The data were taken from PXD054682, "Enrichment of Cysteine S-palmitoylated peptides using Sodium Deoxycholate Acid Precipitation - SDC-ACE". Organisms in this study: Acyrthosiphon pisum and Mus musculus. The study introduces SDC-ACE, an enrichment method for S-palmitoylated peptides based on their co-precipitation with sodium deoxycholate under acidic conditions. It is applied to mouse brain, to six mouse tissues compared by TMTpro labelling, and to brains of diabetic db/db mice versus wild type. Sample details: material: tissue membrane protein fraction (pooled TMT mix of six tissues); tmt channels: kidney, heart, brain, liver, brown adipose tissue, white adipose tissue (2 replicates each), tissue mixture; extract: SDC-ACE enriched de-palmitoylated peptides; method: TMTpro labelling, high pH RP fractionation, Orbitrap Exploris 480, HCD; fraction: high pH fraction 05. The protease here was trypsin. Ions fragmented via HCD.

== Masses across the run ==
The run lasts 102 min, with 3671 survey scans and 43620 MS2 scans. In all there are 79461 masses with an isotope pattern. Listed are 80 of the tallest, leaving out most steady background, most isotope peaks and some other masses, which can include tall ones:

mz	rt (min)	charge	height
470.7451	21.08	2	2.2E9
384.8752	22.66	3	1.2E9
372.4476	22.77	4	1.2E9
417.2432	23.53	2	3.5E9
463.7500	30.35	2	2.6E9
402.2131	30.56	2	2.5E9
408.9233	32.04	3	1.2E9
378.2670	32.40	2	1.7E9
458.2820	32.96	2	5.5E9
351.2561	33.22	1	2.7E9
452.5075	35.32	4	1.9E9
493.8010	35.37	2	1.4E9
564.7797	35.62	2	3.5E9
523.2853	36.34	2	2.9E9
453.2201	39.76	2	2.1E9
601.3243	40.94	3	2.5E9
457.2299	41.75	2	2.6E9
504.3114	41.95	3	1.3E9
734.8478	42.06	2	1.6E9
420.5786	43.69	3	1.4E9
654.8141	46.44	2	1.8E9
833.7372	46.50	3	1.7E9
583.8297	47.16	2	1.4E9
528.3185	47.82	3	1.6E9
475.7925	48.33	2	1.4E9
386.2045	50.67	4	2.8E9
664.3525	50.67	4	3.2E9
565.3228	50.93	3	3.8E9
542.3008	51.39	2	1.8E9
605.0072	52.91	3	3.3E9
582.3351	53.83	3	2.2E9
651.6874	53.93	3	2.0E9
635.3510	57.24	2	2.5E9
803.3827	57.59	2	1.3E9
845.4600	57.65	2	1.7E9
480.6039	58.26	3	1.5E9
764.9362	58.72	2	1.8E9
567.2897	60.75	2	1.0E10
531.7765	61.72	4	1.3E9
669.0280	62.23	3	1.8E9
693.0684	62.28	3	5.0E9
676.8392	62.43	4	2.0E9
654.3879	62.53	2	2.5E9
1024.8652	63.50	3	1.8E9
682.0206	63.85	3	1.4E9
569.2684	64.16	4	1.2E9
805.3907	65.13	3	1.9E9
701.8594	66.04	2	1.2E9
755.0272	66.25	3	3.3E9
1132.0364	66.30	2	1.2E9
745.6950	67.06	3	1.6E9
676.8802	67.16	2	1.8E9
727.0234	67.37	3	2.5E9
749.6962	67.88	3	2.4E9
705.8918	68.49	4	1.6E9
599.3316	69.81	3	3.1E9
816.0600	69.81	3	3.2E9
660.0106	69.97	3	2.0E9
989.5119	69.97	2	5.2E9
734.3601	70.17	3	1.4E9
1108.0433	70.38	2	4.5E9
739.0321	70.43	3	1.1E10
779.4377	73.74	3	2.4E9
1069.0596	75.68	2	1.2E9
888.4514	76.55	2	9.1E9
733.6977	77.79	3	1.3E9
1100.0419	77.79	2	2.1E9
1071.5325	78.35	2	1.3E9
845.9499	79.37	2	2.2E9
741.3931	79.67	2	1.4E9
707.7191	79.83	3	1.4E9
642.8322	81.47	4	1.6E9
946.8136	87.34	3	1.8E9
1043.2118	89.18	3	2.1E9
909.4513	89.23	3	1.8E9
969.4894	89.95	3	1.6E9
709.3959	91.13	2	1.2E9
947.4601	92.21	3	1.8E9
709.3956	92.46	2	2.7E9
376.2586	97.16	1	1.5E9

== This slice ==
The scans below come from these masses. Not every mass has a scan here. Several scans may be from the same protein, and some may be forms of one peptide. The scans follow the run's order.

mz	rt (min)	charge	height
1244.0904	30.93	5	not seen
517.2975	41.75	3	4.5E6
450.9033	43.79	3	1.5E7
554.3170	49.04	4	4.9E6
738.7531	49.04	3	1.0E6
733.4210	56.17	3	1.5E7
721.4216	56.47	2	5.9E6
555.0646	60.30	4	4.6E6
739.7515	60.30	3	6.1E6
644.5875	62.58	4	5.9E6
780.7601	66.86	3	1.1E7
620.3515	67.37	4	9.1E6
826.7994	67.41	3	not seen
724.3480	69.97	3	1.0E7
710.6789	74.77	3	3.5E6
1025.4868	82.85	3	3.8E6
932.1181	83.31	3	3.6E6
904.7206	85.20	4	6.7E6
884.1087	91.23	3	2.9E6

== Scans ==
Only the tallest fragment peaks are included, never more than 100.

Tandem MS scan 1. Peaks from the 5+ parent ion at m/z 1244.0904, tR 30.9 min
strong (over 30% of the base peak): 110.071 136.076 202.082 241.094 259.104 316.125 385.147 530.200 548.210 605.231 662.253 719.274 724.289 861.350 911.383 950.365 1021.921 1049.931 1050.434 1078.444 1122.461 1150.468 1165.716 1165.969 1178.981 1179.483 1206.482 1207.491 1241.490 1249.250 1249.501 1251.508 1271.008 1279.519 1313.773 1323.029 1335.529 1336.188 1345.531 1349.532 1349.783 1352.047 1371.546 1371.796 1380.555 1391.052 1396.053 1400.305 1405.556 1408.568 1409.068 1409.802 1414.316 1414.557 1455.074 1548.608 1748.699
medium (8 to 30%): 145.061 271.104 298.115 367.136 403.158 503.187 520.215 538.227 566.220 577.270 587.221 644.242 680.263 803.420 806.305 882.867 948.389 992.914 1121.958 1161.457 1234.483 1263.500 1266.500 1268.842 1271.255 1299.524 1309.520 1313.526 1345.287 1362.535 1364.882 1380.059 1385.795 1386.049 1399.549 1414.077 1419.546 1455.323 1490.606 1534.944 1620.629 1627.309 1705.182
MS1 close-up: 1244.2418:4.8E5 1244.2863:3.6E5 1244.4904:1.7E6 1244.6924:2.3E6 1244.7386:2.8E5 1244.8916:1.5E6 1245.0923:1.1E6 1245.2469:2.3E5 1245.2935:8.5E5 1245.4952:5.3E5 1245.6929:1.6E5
Ions assigned: no assignments
Proposed sequence: unassigned

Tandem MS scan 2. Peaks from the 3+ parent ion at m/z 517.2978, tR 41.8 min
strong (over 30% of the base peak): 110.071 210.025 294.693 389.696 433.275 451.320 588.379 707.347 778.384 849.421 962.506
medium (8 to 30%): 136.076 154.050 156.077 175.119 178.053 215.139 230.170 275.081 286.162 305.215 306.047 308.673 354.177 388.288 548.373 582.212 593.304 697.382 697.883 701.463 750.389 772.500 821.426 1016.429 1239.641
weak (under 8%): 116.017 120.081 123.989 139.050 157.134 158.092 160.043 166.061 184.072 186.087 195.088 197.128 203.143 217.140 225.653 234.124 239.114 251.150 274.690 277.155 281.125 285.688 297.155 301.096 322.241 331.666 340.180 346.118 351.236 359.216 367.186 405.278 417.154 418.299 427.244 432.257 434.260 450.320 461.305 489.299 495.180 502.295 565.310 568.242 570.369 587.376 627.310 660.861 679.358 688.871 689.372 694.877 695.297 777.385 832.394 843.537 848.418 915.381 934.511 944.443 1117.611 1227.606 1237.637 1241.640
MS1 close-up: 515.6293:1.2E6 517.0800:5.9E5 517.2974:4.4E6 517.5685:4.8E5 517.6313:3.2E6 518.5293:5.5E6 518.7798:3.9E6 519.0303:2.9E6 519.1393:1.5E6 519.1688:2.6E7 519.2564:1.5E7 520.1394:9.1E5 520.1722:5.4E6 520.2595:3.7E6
Ions assigned:
- y1, 451.320
- y2, 588.379
- y2²⁺, 294.693
- y3, 701.463
- y3²⁺, 351.236
- y4, 772.500
- y5, 843.537
- y7, 1117.611
- b1, 433.275
- b2, 593.304
- b3, 707.347
- b4, 778.384
- b5, 849.421
- b6, 962.506
- y2-H2O, 570.369
- b5-NH3, 832.394
- a1, 405.278
- a2, 565.310
- a3, 679.358
- a4, 750.389
- a5, 821.426
- a6, 934.511
- internal-NA-CO, 158.092
- internal-NA, 186.087
- internal-IH, 251.150
- internal-C(cam)N, 275.081
- internal-C(cam)NA, 346.118
- internal-C(cam)NAA, 417.154
- imm(H), 110.071
- intact tag, 305.215
Proposed sequence: (tmtpro)-QC(cam)NAAIHK(tmtpro)
Match probability: 99%
Protein: Protein kinase C delta type (Prkcd, P28867) (or a close relative)

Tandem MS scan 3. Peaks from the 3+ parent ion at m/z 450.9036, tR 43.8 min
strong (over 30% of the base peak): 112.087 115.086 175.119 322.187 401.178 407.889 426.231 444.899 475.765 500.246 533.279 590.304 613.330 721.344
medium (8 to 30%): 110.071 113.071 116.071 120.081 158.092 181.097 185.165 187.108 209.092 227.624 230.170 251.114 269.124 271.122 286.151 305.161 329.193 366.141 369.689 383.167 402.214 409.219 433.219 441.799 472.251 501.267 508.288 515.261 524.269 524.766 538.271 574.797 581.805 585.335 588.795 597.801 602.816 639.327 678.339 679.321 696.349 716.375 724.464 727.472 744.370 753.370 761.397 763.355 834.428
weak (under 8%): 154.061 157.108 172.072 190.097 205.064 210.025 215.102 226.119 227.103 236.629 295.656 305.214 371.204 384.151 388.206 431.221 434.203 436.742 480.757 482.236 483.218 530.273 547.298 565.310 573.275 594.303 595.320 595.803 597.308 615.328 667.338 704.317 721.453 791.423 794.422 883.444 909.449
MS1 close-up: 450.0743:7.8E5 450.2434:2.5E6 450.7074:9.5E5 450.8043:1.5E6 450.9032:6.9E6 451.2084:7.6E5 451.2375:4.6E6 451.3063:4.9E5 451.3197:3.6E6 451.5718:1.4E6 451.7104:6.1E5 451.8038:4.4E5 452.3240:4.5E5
Ions assigned:
- y1, 175.119
- y2, 322.187
- y3²⁺, 226.119
- y5²⁺, 369.689
- y6²⁺, 426.231
- y7²⁺, 475.765
- y8²⁺, 533.279
- y9³⁺, 407.889
- b2, 286.151
- b3, 401.178
- b4, 500.246
- b5, 613.330
- b6, 744.370
- b8²⁺, 515.261
- b9²⁺, 588.795
- y1-H2O, 157.108
- y1-NH3, 158.092
- y2-NH3, 305.161
- y3-H2O, 433.219
- y3-NH3, 434.203
- y4-NH3, 590.304
- y4-NH3²⁺, 295.656
- y5-NH3, 721.344
- y6-NH3, 834.428
- y8-H2O²⁺, 524.269
- y8-NH3²⁺, 524.766
- y9-NH3²⁺, 602.816
- b2-NH3, 269.124
- b3-H2O, 383.167
- b3-NH3, 384.151
- b4-H2O, 482.236
- b4-NH3, 483.218
- b5-H2O, 595.320
- b7-NH3, 883.444
- a4, 472.251
- a5, 585.335
- a6, 716.375
- prec-H2O³⁺, 444.899
- internal-DV-CO, 187.108
- internal-DV, 215.102
- internal-RDV, 371.204
- internal-IMRE, 530.273
- imm(R-NH3), 112.087
- imm(F), 120.081
Proposed sequence: ERDVIMREFR
Match probability: 99%
Protein: Eukaryotic initiation factor 4A-I (Eif4a1, P60843) (or a close relative)

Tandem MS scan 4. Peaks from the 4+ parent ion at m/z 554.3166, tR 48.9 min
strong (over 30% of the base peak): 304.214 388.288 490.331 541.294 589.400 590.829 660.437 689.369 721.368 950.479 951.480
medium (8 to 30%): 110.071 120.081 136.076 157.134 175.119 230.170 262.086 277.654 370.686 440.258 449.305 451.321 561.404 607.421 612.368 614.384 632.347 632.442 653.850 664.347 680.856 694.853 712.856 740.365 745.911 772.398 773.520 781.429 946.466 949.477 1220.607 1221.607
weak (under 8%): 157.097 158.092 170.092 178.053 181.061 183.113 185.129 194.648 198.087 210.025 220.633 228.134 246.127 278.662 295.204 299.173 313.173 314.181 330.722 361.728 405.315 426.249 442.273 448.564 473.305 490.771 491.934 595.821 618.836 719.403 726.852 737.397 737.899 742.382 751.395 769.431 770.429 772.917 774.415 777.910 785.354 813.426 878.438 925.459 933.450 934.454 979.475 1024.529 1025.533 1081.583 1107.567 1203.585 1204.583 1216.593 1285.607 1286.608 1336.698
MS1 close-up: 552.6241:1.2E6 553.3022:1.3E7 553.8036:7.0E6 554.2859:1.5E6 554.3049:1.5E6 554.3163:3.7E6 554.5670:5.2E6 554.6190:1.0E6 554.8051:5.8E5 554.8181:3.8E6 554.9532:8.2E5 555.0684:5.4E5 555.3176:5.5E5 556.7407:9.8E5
Ions assigned:
- y1, 175.119
- y2, 607.421
- y2²⁺, 304.214
- y3²⁺, 361.728
- y4²⁺, 426.249
- y5²⁺, 490.771
- y6, 1081.583
- y6²⁺, 541.294
- y7²⁺, 590.829
- y8²⁺, 664.347
- y9²⁺, 721.368
- y10²⁺, 777.910
- y11²⁺, 813.426
- b2, 490.331
- b3, 589.400
- b3²⁺, 295.204
- b4, 660.437
- b4²⁺, 330.722
- b5, 773.520
- y1-NH3, 158.092
- y8-CH4SO²⁺, 632.347
- y9-CH4SO²⁺, 689.369
- y9-NH3²⁺, 712.856
- y10-CH4SO²⁺, 745.911
- y11-CH4SO²⁺, 781.429
- b2-NH3, 473.305
- b11-H2O²⁺, 737.899
- a1, 405.315
- a3, 561.404
- a4, 632.442
- internal-GV, 157.097
- internal-AI-CO, 157.134
- internal-AI, 185.129
- internal-IN, 228.134
- internal-NM(ox), 262.086
- internal-AIN, 299.173
Proposed sequence: K(tmtpro)GVAINM(ox)VTEEDK(tmtpro)R
Match probability: 99%
Protein: Eukaryotic initiation factor 4A-I (Eif4a1, P60843)

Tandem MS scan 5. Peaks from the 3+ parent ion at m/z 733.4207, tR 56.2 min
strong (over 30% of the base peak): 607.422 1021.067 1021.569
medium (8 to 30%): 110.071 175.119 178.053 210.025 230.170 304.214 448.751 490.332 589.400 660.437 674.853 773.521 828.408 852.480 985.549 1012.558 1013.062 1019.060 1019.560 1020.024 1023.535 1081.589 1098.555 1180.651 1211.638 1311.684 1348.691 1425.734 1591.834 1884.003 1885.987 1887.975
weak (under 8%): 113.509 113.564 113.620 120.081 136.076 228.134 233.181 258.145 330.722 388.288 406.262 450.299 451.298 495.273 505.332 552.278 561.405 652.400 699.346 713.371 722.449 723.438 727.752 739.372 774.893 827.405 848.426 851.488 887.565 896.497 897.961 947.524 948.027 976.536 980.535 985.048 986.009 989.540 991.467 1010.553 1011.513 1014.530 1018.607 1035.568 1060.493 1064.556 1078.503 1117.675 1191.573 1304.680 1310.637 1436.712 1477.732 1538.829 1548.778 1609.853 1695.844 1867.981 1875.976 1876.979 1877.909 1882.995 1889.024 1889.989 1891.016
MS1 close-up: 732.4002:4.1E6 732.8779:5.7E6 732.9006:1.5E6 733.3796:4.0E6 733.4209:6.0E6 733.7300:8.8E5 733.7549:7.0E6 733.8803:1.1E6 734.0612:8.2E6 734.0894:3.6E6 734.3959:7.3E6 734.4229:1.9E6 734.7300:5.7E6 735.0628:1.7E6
Compared with scan 4, this peptide measures about 16.00 Da lighter. The peaks in common include that scan's b3, b4, b4²⁺, b5, y1, y2, y2²⁺ and y6. Moved by the same mass, divided by the ion's charge: scan 4's y9²⁺ to 713.371.
Ions assigned:
- y1, 175.119
- y2, 607.422
- y2²⁺, 304.214
- y3, 722.449
- y4, 851.488
- y5, 980.535
- y6, 1081.589
- y7, 1180.651
- y8, 1311.684
- y9, 1425.734
- y9²⁺, 713.371
- y10, 1538.829
- y11, 1609.853
- b2, 490.332
- b3, 589.400
- b4, 660.437
- b4²⁺, 330.722
- b5, 773.521
- b6, 887.565
- b7, 1018.607
- b8, 1117.675
- b12, 1591.834
- y6-NH3, 1064.556
- a3, 561.405
- prec-NH3³⁺, 727.752
- internal-GVA, 228.134
Proposed sequence: K(tmtpro)GVAINMVTEEDK(tmtpro)R
Match probability: 80%
Other candidates: (tmtpro)-KGVAINMVTEEDK(tmtpro)R, 15%
Too few site-determining ions to place the modification firmly.
Protein: Eukaryotic initiation factor 4A-I (Eif4a1, P60843)

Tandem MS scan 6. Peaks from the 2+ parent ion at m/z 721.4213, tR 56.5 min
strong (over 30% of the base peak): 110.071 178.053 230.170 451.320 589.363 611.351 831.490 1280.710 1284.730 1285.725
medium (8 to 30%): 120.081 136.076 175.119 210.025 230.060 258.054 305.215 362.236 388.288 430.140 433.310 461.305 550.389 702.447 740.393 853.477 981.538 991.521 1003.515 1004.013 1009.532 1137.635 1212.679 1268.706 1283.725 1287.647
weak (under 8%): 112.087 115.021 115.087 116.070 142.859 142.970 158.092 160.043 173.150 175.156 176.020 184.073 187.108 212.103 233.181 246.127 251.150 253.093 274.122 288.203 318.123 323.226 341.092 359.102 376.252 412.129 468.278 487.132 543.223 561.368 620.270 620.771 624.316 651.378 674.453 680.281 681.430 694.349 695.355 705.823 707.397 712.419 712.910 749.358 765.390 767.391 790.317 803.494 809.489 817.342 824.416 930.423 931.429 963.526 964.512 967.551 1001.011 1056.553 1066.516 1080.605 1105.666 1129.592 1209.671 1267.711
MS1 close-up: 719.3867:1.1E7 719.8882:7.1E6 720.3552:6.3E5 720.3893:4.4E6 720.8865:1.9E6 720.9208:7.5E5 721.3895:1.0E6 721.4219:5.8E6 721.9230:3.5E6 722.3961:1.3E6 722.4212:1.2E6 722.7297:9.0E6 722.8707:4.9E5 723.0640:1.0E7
Ions assigned:
- y1, 451.320
- y2, 611.351
- y3, 740.393
- y4, 853.477
- y5, 981.538
- y6, 1080.605
- b1, 362.236
- b2, 461.305
- b3, 589.363
- b4, 702.447
- b5, 831.490
- b6, 991.521
- y5-H2O, 963.526
- y5-NH3, 964.512
- a2, 433.310
- a3, 561.368
- a4, 674.453
- a5, 803.494
- prec-H2O²⁺, 712.419
- prec-NH3²⁺, 712.910
- intact tag, 305.215
Proposed sequence: (tmtpro)-GVQLEC(cam)K(tmtpro)
Match probability: 99%
Protein: Mothers against decapentaplegic homolog 4 (Smad4, P97471)

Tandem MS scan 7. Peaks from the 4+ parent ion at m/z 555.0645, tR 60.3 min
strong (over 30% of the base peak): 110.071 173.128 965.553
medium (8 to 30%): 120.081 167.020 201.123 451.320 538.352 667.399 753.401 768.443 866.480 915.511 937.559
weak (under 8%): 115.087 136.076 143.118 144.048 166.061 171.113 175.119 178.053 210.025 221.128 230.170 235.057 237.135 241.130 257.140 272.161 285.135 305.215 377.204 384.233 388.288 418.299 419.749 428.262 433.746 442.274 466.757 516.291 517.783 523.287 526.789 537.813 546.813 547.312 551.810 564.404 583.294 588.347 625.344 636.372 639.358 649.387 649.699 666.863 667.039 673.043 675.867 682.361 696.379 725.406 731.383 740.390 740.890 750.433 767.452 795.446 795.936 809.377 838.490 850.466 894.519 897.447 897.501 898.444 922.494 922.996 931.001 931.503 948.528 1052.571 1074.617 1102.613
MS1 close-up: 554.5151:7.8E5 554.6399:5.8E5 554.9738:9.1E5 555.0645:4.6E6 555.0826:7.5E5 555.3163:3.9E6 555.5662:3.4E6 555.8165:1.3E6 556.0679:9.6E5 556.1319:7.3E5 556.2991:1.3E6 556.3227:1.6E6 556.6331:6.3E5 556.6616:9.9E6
Ions assigned:
- y1, 451.320
- y2, 538.352
- y3, 667.399
- y4, 768.443
- y5, 915.511
- y6, 1052.571
- y6²⁺, 526.789
- y15³⁺, 673.043
- b2, 201.123
- b3, 272.161
- b13²⁺, 725.406
- y3-H2O, 649.387
- y4-H2O, 750.433
- y5-H2O, 897.501
- y6-H2O²⁺, 517.783
- a2, 173.128
- internal-AV-CO, 143.118
- internal-AV, 171.113
- internal-VH, 237.135
- internal-HF-CO, 257.140
- internal-HF, 285.135
- internal-AVTR, 428.262
- imm(H), 110.071
- imm(F), 120.081
- intact tag, 305.215
Proposed sequence: SIAVTRPNNLVHFTESK(tmtpro)
Match probability: 99%
Protein: E3 ubiquitin-protein ligase UBR4 (Ubr4, A2AN08)

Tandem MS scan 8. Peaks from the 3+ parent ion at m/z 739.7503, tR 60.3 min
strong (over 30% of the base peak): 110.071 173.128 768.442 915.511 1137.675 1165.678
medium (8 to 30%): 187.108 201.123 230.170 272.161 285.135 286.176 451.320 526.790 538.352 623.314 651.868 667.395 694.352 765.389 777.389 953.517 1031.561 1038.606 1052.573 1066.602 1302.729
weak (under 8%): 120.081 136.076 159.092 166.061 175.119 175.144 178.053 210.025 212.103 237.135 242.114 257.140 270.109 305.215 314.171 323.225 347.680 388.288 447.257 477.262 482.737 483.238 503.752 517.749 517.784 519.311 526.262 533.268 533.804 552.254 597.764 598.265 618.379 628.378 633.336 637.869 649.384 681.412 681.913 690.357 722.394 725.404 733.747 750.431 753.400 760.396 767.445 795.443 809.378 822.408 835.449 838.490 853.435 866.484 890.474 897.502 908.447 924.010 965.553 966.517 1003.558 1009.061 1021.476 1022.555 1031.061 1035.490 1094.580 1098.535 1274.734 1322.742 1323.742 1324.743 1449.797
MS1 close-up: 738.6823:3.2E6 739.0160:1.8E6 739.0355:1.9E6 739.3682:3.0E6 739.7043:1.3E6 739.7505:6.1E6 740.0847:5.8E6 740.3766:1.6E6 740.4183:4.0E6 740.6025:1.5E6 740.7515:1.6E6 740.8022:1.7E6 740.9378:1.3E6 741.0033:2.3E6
Same neutral mass as scan 7, at another charge and at about the same time. Shared peaks include scan 7's b13²⁺, y1, y2, y3, y4, y5, y6 and y6²⁺.
Ions assigned:
- y1, 451.320
- y2, 538.352
- y3, 667.395
- y4, 768.442
- y5, 915.511
- y6, 1052.573
- y6²⁺, 526.790
- y13²⁺, 924.010
- y15²⁺, 1009.061
- b2, 201.123
- b3, 272.161
- b6, 628.378
- b9, 953.517
- b9²⁺, 477.262
- b10, 1066.602
- b10²⁺, 533.804
- b11, 1165.678
- b12, 1302.729
- b12²⁺, 651.868
- b13, 1449.797
- b13²⁺, 725.404
- y3-H2O, 649.384
- y4-H2O, 750.431
- y5-H2O, 897.502
- y6-H2O²⁺, 517.784
- a2, 173.128
- a10, 1038.606
- a11, 1137.675
- a12, 1274.734
- prec-H2O³⁺, 733.747
- internal-PN, 212.103
- internal-VH, 237.135
- internal-HF-CO, 257.140
- internal-HF, 285.135
- imm(H), 110.071
- imm(F), 120.081
- intact tag, 305.215
Proposed sequence: SIAVTRPNNLVHFTESK(tmtpro)
Match probability: 99%
Protein: E3 ubiquitin-protein ligase UBR4 (Ubr4, A2AN08)

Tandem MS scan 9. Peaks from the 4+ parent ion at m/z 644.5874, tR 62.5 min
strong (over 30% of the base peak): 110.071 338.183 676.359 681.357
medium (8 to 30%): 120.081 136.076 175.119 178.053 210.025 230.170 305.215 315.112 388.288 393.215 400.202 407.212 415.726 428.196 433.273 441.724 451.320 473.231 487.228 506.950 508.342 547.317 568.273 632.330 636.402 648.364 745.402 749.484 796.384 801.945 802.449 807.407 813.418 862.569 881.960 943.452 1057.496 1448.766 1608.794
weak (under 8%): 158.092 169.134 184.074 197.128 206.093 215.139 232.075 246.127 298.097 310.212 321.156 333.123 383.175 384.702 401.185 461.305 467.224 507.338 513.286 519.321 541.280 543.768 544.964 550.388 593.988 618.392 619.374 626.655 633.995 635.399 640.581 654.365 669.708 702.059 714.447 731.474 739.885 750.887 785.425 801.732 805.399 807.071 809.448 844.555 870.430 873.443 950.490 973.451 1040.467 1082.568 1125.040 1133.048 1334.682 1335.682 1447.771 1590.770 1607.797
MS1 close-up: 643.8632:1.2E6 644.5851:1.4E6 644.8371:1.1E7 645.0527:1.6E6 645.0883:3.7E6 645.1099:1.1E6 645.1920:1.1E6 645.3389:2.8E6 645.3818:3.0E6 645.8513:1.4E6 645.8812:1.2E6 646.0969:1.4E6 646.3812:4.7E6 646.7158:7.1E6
Ions assigned:
- y1, 175.119
- y2, 338.183
- y3, 467.224
- y4, 568.273
- y5, 681.357
- y6, 796.384
- y7, 943.452
- y8, 1057.496
- y9²⁺, 745.402
- y10²⁺, 801.945
- y11²⁺, 881.960
- y12²⁺, 950.490
- y12³⁺, 633.995
- b1, 433.273
- b2, 547.317
- b3, 676.359
- b4, 813.418
- b4²⁺, 407.212
- b5, 973.451
- b5²⁺, 487.228
- b6²⁺, 543.768
- b7³⁺, 506.950
- b8³⁺, 544.964
- b9³⁺, 593.988
- b10³⁺, 632.330
- y1-NH3, 158.092
- y2-NH3, 321.156
- y8-NH3, 1040.467
- y11-NH3²⁺, 873.443
- a2, 519.321
- a3, 648.364
- a4, 785.425
- internal-LT-H2O, 197.128
- internal-LT, 215.139
- internal-HC(cam), 298.097
- internal-K(tmtpro)NFD, 809.448
- imm(H), 110.071
- imm(F), 120.081
- imm(Y), 136.076
- intact tag, 305.215
- y10²⁺ 13C, 802.449
Proposed sequence: (tmtpro)-QNEHC(cam)LK(tmtpro)NFDLTEYR
Match probability: 99%
Protein: Unconventional myosin-Vb (Myo5b, P21271)

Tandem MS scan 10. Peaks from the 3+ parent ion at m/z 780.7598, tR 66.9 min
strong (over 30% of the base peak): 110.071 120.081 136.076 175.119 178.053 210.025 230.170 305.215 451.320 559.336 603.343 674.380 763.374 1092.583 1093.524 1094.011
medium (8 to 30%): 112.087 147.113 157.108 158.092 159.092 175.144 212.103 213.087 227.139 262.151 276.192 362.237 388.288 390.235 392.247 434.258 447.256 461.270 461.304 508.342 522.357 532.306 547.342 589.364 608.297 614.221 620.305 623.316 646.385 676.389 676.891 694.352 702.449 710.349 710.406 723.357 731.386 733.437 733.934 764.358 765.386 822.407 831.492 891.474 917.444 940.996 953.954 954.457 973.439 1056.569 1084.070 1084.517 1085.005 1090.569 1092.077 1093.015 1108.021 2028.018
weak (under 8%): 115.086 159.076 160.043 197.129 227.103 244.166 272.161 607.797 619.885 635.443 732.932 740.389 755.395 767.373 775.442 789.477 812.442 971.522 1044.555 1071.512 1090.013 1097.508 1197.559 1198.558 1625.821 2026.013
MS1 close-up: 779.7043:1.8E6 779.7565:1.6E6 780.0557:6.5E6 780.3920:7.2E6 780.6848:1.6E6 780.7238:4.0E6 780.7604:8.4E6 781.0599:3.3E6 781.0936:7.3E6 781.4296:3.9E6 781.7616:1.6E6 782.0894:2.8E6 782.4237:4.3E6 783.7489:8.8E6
Compared with scan 6, this peptide measures about 898.43 Da heavier. Shared peaks include that scan's b1, b2, b3, b4 and b5.
Ions assigned:
- y1, 175.119
- y4, 559.336
- y6, 731.386
- y8, 917.444
- y10²⁺, 755.395
- b1, 362.237
- b2, 461.304
- b3, 589.364
- b4, 702.449
- b5, 831.492
- b11²⁺, 891.474
- y1-H2O, 157.108
- y1-NH3, 158.092
- imm(R-NH3), 112.087
- imm(W), 159.092
- intact tag, 305.215
Proposed sequence: (tmtpro)-GVQLEC(cam)K(tmtpro)GEGDVWVR
Match probability: 90%
Protein: Mothers against decapentaplegic homolog 4 (Smad4, P97471)

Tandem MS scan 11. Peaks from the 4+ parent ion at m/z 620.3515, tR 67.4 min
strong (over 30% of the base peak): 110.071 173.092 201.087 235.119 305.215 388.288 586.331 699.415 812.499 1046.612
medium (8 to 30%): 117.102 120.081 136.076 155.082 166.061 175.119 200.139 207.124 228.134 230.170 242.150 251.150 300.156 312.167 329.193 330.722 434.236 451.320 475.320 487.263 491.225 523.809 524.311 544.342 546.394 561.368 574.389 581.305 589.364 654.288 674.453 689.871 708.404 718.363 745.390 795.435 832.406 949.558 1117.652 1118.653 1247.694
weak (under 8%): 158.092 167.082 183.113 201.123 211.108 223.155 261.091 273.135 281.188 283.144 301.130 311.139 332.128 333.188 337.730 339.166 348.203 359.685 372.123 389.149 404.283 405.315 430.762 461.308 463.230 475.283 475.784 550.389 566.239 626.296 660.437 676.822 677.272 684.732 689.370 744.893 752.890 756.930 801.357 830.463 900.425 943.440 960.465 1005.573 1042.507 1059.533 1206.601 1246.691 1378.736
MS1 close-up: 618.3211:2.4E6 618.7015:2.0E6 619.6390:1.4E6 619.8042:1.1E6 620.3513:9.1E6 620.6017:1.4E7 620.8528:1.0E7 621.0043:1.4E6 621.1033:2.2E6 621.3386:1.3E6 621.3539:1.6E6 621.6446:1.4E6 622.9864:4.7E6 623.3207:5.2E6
Ions assigned:
- y1, 175.119
- y3, 329.193
- y5, 487.263
- y6, 586.331
- y7, 699.415
- y8, 812.499
- y9, 949.558
- y9²⁺, 475.283
- y10, 1046.612
- y10²⁺, 523.809
- y11, 1117.652
- y12, 1246.691
- y13²⁺, 689.370
- b2, 201.087
- b3, 300.156
- b5²⁺, 430.762
- y1-NH3, 158.092
- y3-NH3, 312.167
- y14-NH3²⁺, 744.893
- a2, 173.092
- internal-PG, 155.082
- internal-VQ-CO, 200.139
- internal-PH-CO, 207.124
- internal-HI-CO, 223.155
- internal-VQ, 228.134
- internal-PH, 235.119
- internal-LQ, 242.150
- internal-HI, 251.150
- internal-ME, 261.091
- internal-MEA, 332.128
- internal-PHI, 348.203
- internal-QME, 389.149
- internal-K(tmtpro)L, 546.394
- internal-QK(tmtpro), 561.368
- internal-VQK(tmtpro), 660.437
- internal-QK(tmtpro)L, 674.453
- imm(H), 110.071
- intact tag, 305.215
- y9²⁺ 13C, 475.784
- y10²⁺ 13C, 524.311
- y14-NH3²⁺ 13C, 745.390
- y11 13C, 1118.653
- y12 13C, 1247.694
Proposed sequence: AEVQK(tmtpro)LQMEAPHIIVGTPGR
Match probability: 99%
Protein: Eukaryotic initiation factor 4A-I (Eif4a1, P60843)

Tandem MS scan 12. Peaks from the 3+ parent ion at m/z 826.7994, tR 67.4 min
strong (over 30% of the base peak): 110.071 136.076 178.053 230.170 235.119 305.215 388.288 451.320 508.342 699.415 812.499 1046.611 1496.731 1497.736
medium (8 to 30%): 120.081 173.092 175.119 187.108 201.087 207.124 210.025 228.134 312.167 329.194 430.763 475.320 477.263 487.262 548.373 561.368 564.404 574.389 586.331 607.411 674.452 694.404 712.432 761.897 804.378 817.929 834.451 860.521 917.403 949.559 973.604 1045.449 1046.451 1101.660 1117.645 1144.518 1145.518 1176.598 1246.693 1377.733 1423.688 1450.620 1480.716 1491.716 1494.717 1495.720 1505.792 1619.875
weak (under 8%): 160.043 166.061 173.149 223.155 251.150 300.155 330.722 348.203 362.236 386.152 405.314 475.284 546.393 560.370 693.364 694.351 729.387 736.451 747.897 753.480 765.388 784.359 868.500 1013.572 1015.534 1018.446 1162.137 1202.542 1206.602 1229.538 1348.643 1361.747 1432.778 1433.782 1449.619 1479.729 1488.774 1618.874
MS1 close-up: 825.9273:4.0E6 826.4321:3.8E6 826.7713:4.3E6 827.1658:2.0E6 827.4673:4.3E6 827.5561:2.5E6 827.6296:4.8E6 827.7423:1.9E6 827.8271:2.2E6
The same neutral mass as scan 11, in a different charge state and at about the same time. Recurring here: scan 11's y6, y7, y8, y9, y9²⁺, y10, y11 and y12.
Ions assigned:
- y1, 175.119
- y3, 329.194
- y5, 487.262
- y6, 586.331
- y7, 699.415
- y8, 812.499
- y9, 949.559
- y9²⁺, 475.284
- y10, 1046.611
- y11, 1117.645
- y12, 1246.693
- y13, 1377.733
- y14, 1505.792
- y15, 1618.874
- b2, 201.087
- b3, 300.155
- b5, 860.521
- b5²⁺, 430.763
- b6, 973.604
- b7, 1101.660
- b9, 1361.747
- b10, 1432.778
- y3-NH3, 312.167
- y14-NH3, 1488.774
- a2, 173.092
- internal-PHI, 348.203
- internal-QK(tmtpro)L, 674.452
- imm(H), 110.071
- intact tag, 305.215
- b10 13C, 1433.782
- y15 13C, 1619.875
Proposed sequence: AEVQK(tmtpro)LQMEAPHIIVGTPGR
Match probability: 99%
Protein: Eukaryotic initiation factor 4A-I (Eif4a1, P60843)

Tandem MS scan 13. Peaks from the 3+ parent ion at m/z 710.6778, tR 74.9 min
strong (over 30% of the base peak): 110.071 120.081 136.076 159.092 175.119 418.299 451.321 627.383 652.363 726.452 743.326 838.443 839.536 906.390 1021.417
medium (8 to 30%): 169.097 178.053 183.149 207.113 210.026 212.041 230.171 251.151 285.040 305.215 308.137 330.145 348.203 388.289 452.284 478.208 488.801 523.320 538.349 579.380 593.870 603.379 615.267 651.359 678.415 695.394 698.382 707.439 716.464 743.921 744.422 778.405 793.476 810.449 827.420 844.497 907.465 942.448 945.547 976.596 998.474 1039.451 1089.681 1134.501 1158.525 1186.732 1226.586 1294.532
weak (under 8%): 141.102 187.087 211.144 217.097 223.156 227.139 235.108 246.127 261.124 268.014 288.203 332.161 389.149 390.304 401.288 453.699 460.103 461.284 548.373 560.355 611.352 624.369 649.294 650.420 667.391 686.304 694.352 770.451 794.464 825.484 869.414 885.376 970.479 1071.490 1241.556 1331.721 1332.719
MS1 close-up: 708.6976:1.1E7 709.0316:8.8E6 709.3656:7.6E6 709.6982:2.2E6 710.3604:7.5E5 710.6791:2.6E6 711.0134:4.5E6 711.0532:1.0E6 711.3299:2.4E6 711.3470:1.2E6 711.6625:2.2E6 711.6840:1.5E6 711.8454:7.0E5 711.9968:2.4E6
Ions assigned:
- y1, 175.119
- y2, 288.203
- y3, 401.288
- y4, 538.349
- y5, 667.391
- y6, 827.420
- y7, 942.448
- y8, 1071.490
- y9, 1158.525
- b1, 418.299
- b3, 678.415
- b4, 825.484
- y10-CH4SO, 1241.556
- a1, 390.304
- a3, 650.420
- imm(H), 110.071
- imm(F), 120.081
- imm(Y), 136.076
- intact tag, 305.215
Proposed sequence: (tmtpro)-IPYFM(ox)SEDC(cam)EHLIR
Match probability: 90%
Protein: Serine/threonine-protein kinase SIK2 (Sik2, Q8CFH6)

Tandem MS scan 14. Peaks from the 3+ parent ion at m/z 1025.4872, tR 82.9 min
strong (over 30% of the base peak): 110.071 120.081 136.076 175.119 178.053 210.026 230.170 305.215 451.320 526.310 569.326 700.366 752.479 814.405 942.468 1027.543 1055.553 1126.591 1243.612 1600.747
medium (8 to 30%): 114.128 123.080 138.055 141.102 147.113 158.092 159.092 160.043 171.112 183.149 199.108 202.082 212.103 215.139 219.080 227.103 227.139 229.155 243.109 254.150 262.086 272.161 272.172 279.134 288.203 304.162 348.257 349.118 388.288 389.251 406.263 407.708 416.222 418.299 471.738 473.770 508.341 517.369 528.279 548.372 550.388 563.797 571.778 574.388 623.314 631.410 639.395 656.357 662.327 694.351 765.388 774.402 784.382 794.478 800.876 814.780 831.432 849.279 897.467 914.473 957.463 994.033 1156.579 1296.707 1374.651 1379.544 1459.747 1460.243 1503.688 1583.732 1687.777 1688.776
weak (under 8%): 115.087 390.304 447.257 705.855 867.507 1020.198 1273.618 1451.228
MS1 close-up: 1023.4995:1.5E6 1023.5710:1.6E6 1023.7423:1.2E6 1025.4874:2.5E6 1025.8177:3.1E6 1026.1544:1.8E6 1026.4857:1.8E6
Ions assigned:
- y1, 175.119
- y2, 288.203
- y3, 389.251
- y4, 526.310
- y5, 639.395
- y6, 752.479
- y7, 867.507
- y8, 1027.543
- y9, 1156.579
- y10, 1243.612
- y11, 1374.651
- y12, 1503.688
- y13, 1600.747
- y13²⁺, 800.876
- y14, 1687.777
- b1, 406.263
- b2, 569.326
- b3, 700.366
- b4, 814.405
- b5, 942.468
- b6, 1055.553
- b7, 1126.591
- b8, 1273.618
- y1-NH3, 158.092
- y13-NH3, 1583.732
- a5, 914.473
- internal-PE-CO, 199.108
- internal-NS, 202.082
- internal-TL, 215.139
- internal-AM(ox), 219.080
- internal-PE, 227.103
- internal-NQ, 243.109
- internal-M(ox)N, 262.086
- internal-M(ox)NS, 349.118
- imm(H), 110.071
- imm(Y), 136.076
- intact tag, 305.215
- y14 13C, 1688.776
Proposed sequence: (tmtpro)-TYMNQLAM(ox)NSPEMSEC(cam)DILHTLR
Match probability: 99%
Protein: E3 ubiquitin-protein ligase UBR4 (Ubr4, A2AN08)

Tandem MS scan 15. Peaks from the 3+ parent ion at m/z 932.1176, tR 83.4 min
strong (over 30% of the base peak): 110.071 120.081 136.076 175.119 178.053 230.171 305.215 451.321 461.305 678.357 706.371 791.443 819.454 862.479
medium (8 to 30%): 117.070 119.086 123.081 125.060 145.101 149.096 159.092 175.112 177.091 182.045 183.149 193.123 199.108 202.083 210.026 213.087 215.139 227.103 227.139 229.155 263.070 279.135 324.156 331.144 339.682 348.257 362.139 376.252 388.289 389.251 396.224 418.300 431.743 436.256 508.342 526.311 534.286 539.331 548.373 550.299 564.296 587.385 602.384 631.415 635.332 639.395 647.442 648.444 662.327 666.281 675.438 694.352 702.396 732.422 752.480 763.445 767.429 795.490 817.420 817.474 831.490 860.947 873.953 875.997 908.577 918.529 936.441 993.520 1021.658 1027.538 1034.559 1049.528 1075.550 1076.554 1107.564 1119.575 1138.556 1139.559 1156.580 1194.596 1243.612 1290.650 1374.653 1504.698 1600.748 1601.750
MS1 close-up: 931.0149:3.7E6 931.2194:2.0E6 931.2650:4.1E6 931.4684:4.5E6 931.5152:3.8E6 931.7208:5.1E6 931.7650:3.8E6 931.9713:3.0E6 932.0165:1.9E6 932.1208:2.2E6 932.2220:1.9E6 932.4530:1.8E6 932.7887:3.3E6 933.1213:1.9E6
Relative to scan 14, the neutral mass is about 280.11 Da lighter. The peaks in common include scan 14's y4, y5, y6, y8, y9, y10, y11 and y13. Moved by the same mass: scan 14's b8 to 993.520 (b6 here).
Ions assigned:
- y1, 175.119
- y3, 389.251
- y4, 526.311
- y5, 639.395
- y6, 752.480
- y8, 1027.538
- y9, 1156.580
- y10, 1243.612
- y11, 1374.653
- y13, 1600.748
- b1, 436.256
- b2, 550.299
- b3, 678.357
- b4, 791.443
- b5, 862.479
- b6, 993.520
- b7, 1107.564
- b8, 1194.596
- y9-NH3, 1139.559
- a4, 763.445
- imm(H), 110.071
- intact tag, 305.215
- y13 13C, 1601.750
Proposed sequence: (tmtpro)-MNQLAMNSPEMSEC(cam)DILHTLR
Match probability: 99%
Protein: E3 ubiquitin-protein ligase UBR4 (Ubr4, A2AN08)

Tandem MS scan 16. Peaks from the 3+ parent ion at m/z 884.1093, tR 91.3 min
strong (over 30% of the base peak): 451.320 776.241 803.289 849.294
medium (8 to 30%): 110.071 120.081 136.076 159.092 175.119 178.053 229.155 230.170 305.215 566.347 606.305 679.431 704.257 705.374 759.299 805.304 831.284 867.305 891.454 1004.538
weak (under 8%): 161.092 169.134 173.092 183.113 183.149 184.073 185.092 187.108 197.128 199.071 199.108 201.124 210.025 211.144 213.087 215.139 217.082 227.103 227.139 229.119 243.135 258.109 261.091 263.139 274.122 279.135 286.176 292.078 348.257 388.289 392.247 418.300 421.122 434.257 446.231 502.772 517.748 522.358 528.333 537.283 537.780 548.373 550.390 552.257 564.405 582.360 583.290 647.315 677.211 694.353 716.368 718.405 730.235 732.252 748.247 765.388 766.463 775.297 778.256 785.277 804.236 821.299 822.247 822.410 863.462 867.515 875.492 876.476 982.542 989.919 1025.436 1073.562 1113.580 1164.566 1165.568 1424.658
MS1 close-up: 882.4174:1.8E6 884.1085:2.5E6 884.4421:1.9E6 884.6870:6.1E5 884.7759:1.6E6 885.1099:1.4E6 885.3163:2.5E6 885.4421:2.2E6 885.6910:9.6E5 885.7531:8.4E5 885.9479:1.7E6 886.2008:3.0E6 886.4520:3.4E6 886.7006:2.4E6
Ions assigned:
- y1, 451.320
- y2, 566.347
- y3, 679.431
- y4, 766.463
- y5, 867.515
- y6, 982.542
- y7, 1113.580
- b1, 434.257
- b3, 606.305
- b4, 705.374
- b5, 891.454
- b6, 1004.538
- b7, 1164.566
- b9, 1424.658
- a5, 863.462
- internal-C(cam)ME, 421.122
- imm(W), 159.092
- intact tag, 305.215
- b7 13C, 1165.568
Proposed sequence: (tmtpro)-EGDVWIC(cam)MELMDTSLDK(tmtpro)
Match probability: 99%
Protein: Dual specificity mitogen-activated protein kinase kinase 6 (Map2k6, P70236) (or a close relative)

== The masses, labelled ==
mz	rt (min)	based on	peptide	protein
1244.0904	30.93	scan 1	no label	-
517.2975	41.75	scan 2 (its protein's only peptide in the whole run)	(tmtpro)-QC(cam)NAAIHK(tmtpro)	Prkcd (or a close relative) (rests on one peptide)
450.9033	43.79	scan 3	ERDVIMREFR	Eif4a1 (or a close relative)
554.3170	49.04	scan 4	K(tmtpro)GVAINM(ox)VTEEDK(tmtpro)R	Eif4a1
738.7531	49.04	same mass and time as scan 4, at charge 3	K(tmtpro)GVAINM(ox)VTEEDK(tmtpro)R	Eif4a1
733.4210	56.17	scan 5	K(tmtpro)GVAINMVTEEDK(tmtpro)R (site uncertain)	Eif4a1
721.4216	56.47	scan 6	(tmtpro)-GVQLEC(cam)K(tmtpro)	Smad4
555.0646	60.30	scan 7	SIAVTRPNNLVHFTESK(tmtpro)	Ubr4
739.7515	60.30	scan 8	SIAVTRPNNLVHFTESK(tmtpro)	Ubr4
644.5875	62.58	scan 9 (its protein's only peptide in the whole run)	(tmtpro)-QNEHC(cam)LK(tmtpro)NFDLTEYR	Myo5b (rests on one peptide)
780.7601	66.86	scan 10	(tmtpro)-GVQLEC(cam)K(tmtpro)GEGDVWVR	Smad4
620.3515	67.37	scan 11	AEVQK(tmtpro)LQMEAPHIIVGTPGR	Eif4a1
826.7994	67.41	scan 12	AEVQK(tmtpro)LQMEAPHIIVGTPGR	Eif4a1
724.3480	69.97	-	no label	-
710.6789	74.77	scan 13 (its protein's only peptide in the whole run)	(tmtpro)-IPYFM(ox)SEDC(cam)EHLIR	Sik2 (rests on one peptide)
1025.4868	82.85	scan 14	(tmtpro)-TYMNQLAM(ox)NSPEMSEC(cam)DILHTLR	Ubr4
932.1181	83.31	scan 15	(tmtpro)-MNQLAMNSPEMSEC(cam)DILHTLR	Ubr4
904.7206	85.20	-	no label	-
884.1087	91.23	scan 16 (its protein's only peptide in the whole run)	(tmtpro)-EGDVWIC(cam)MELMDTSLDK(tmtpro)	Map2k6 (or a close relative) (rests on one peptide)

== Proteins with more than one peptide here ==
- Scans 3, 4, 5, 11 and 12: 3 peptides of Eukaryotic initiation factor 4A-I (Eif4a1, P60843). These scans cover residues 142-161, 310-319 and 369-382 of its 406 residues. 1 of the peptides could also come from a close relative.
- Scans 6 and 10: 2 peptides of Mothers against decapentaplegic homolog 4 (Smad4, P97471). These scans cover residues 385-399 of its 551 residues.
- Scans 7, 8, 14 and 15: 3 peptides of E3 ubiquitin-protein ligase UBR4 (Ubr4, A2AN08). These scans cover residues 1018-1040 and 2577-2593 of its 5180 residues.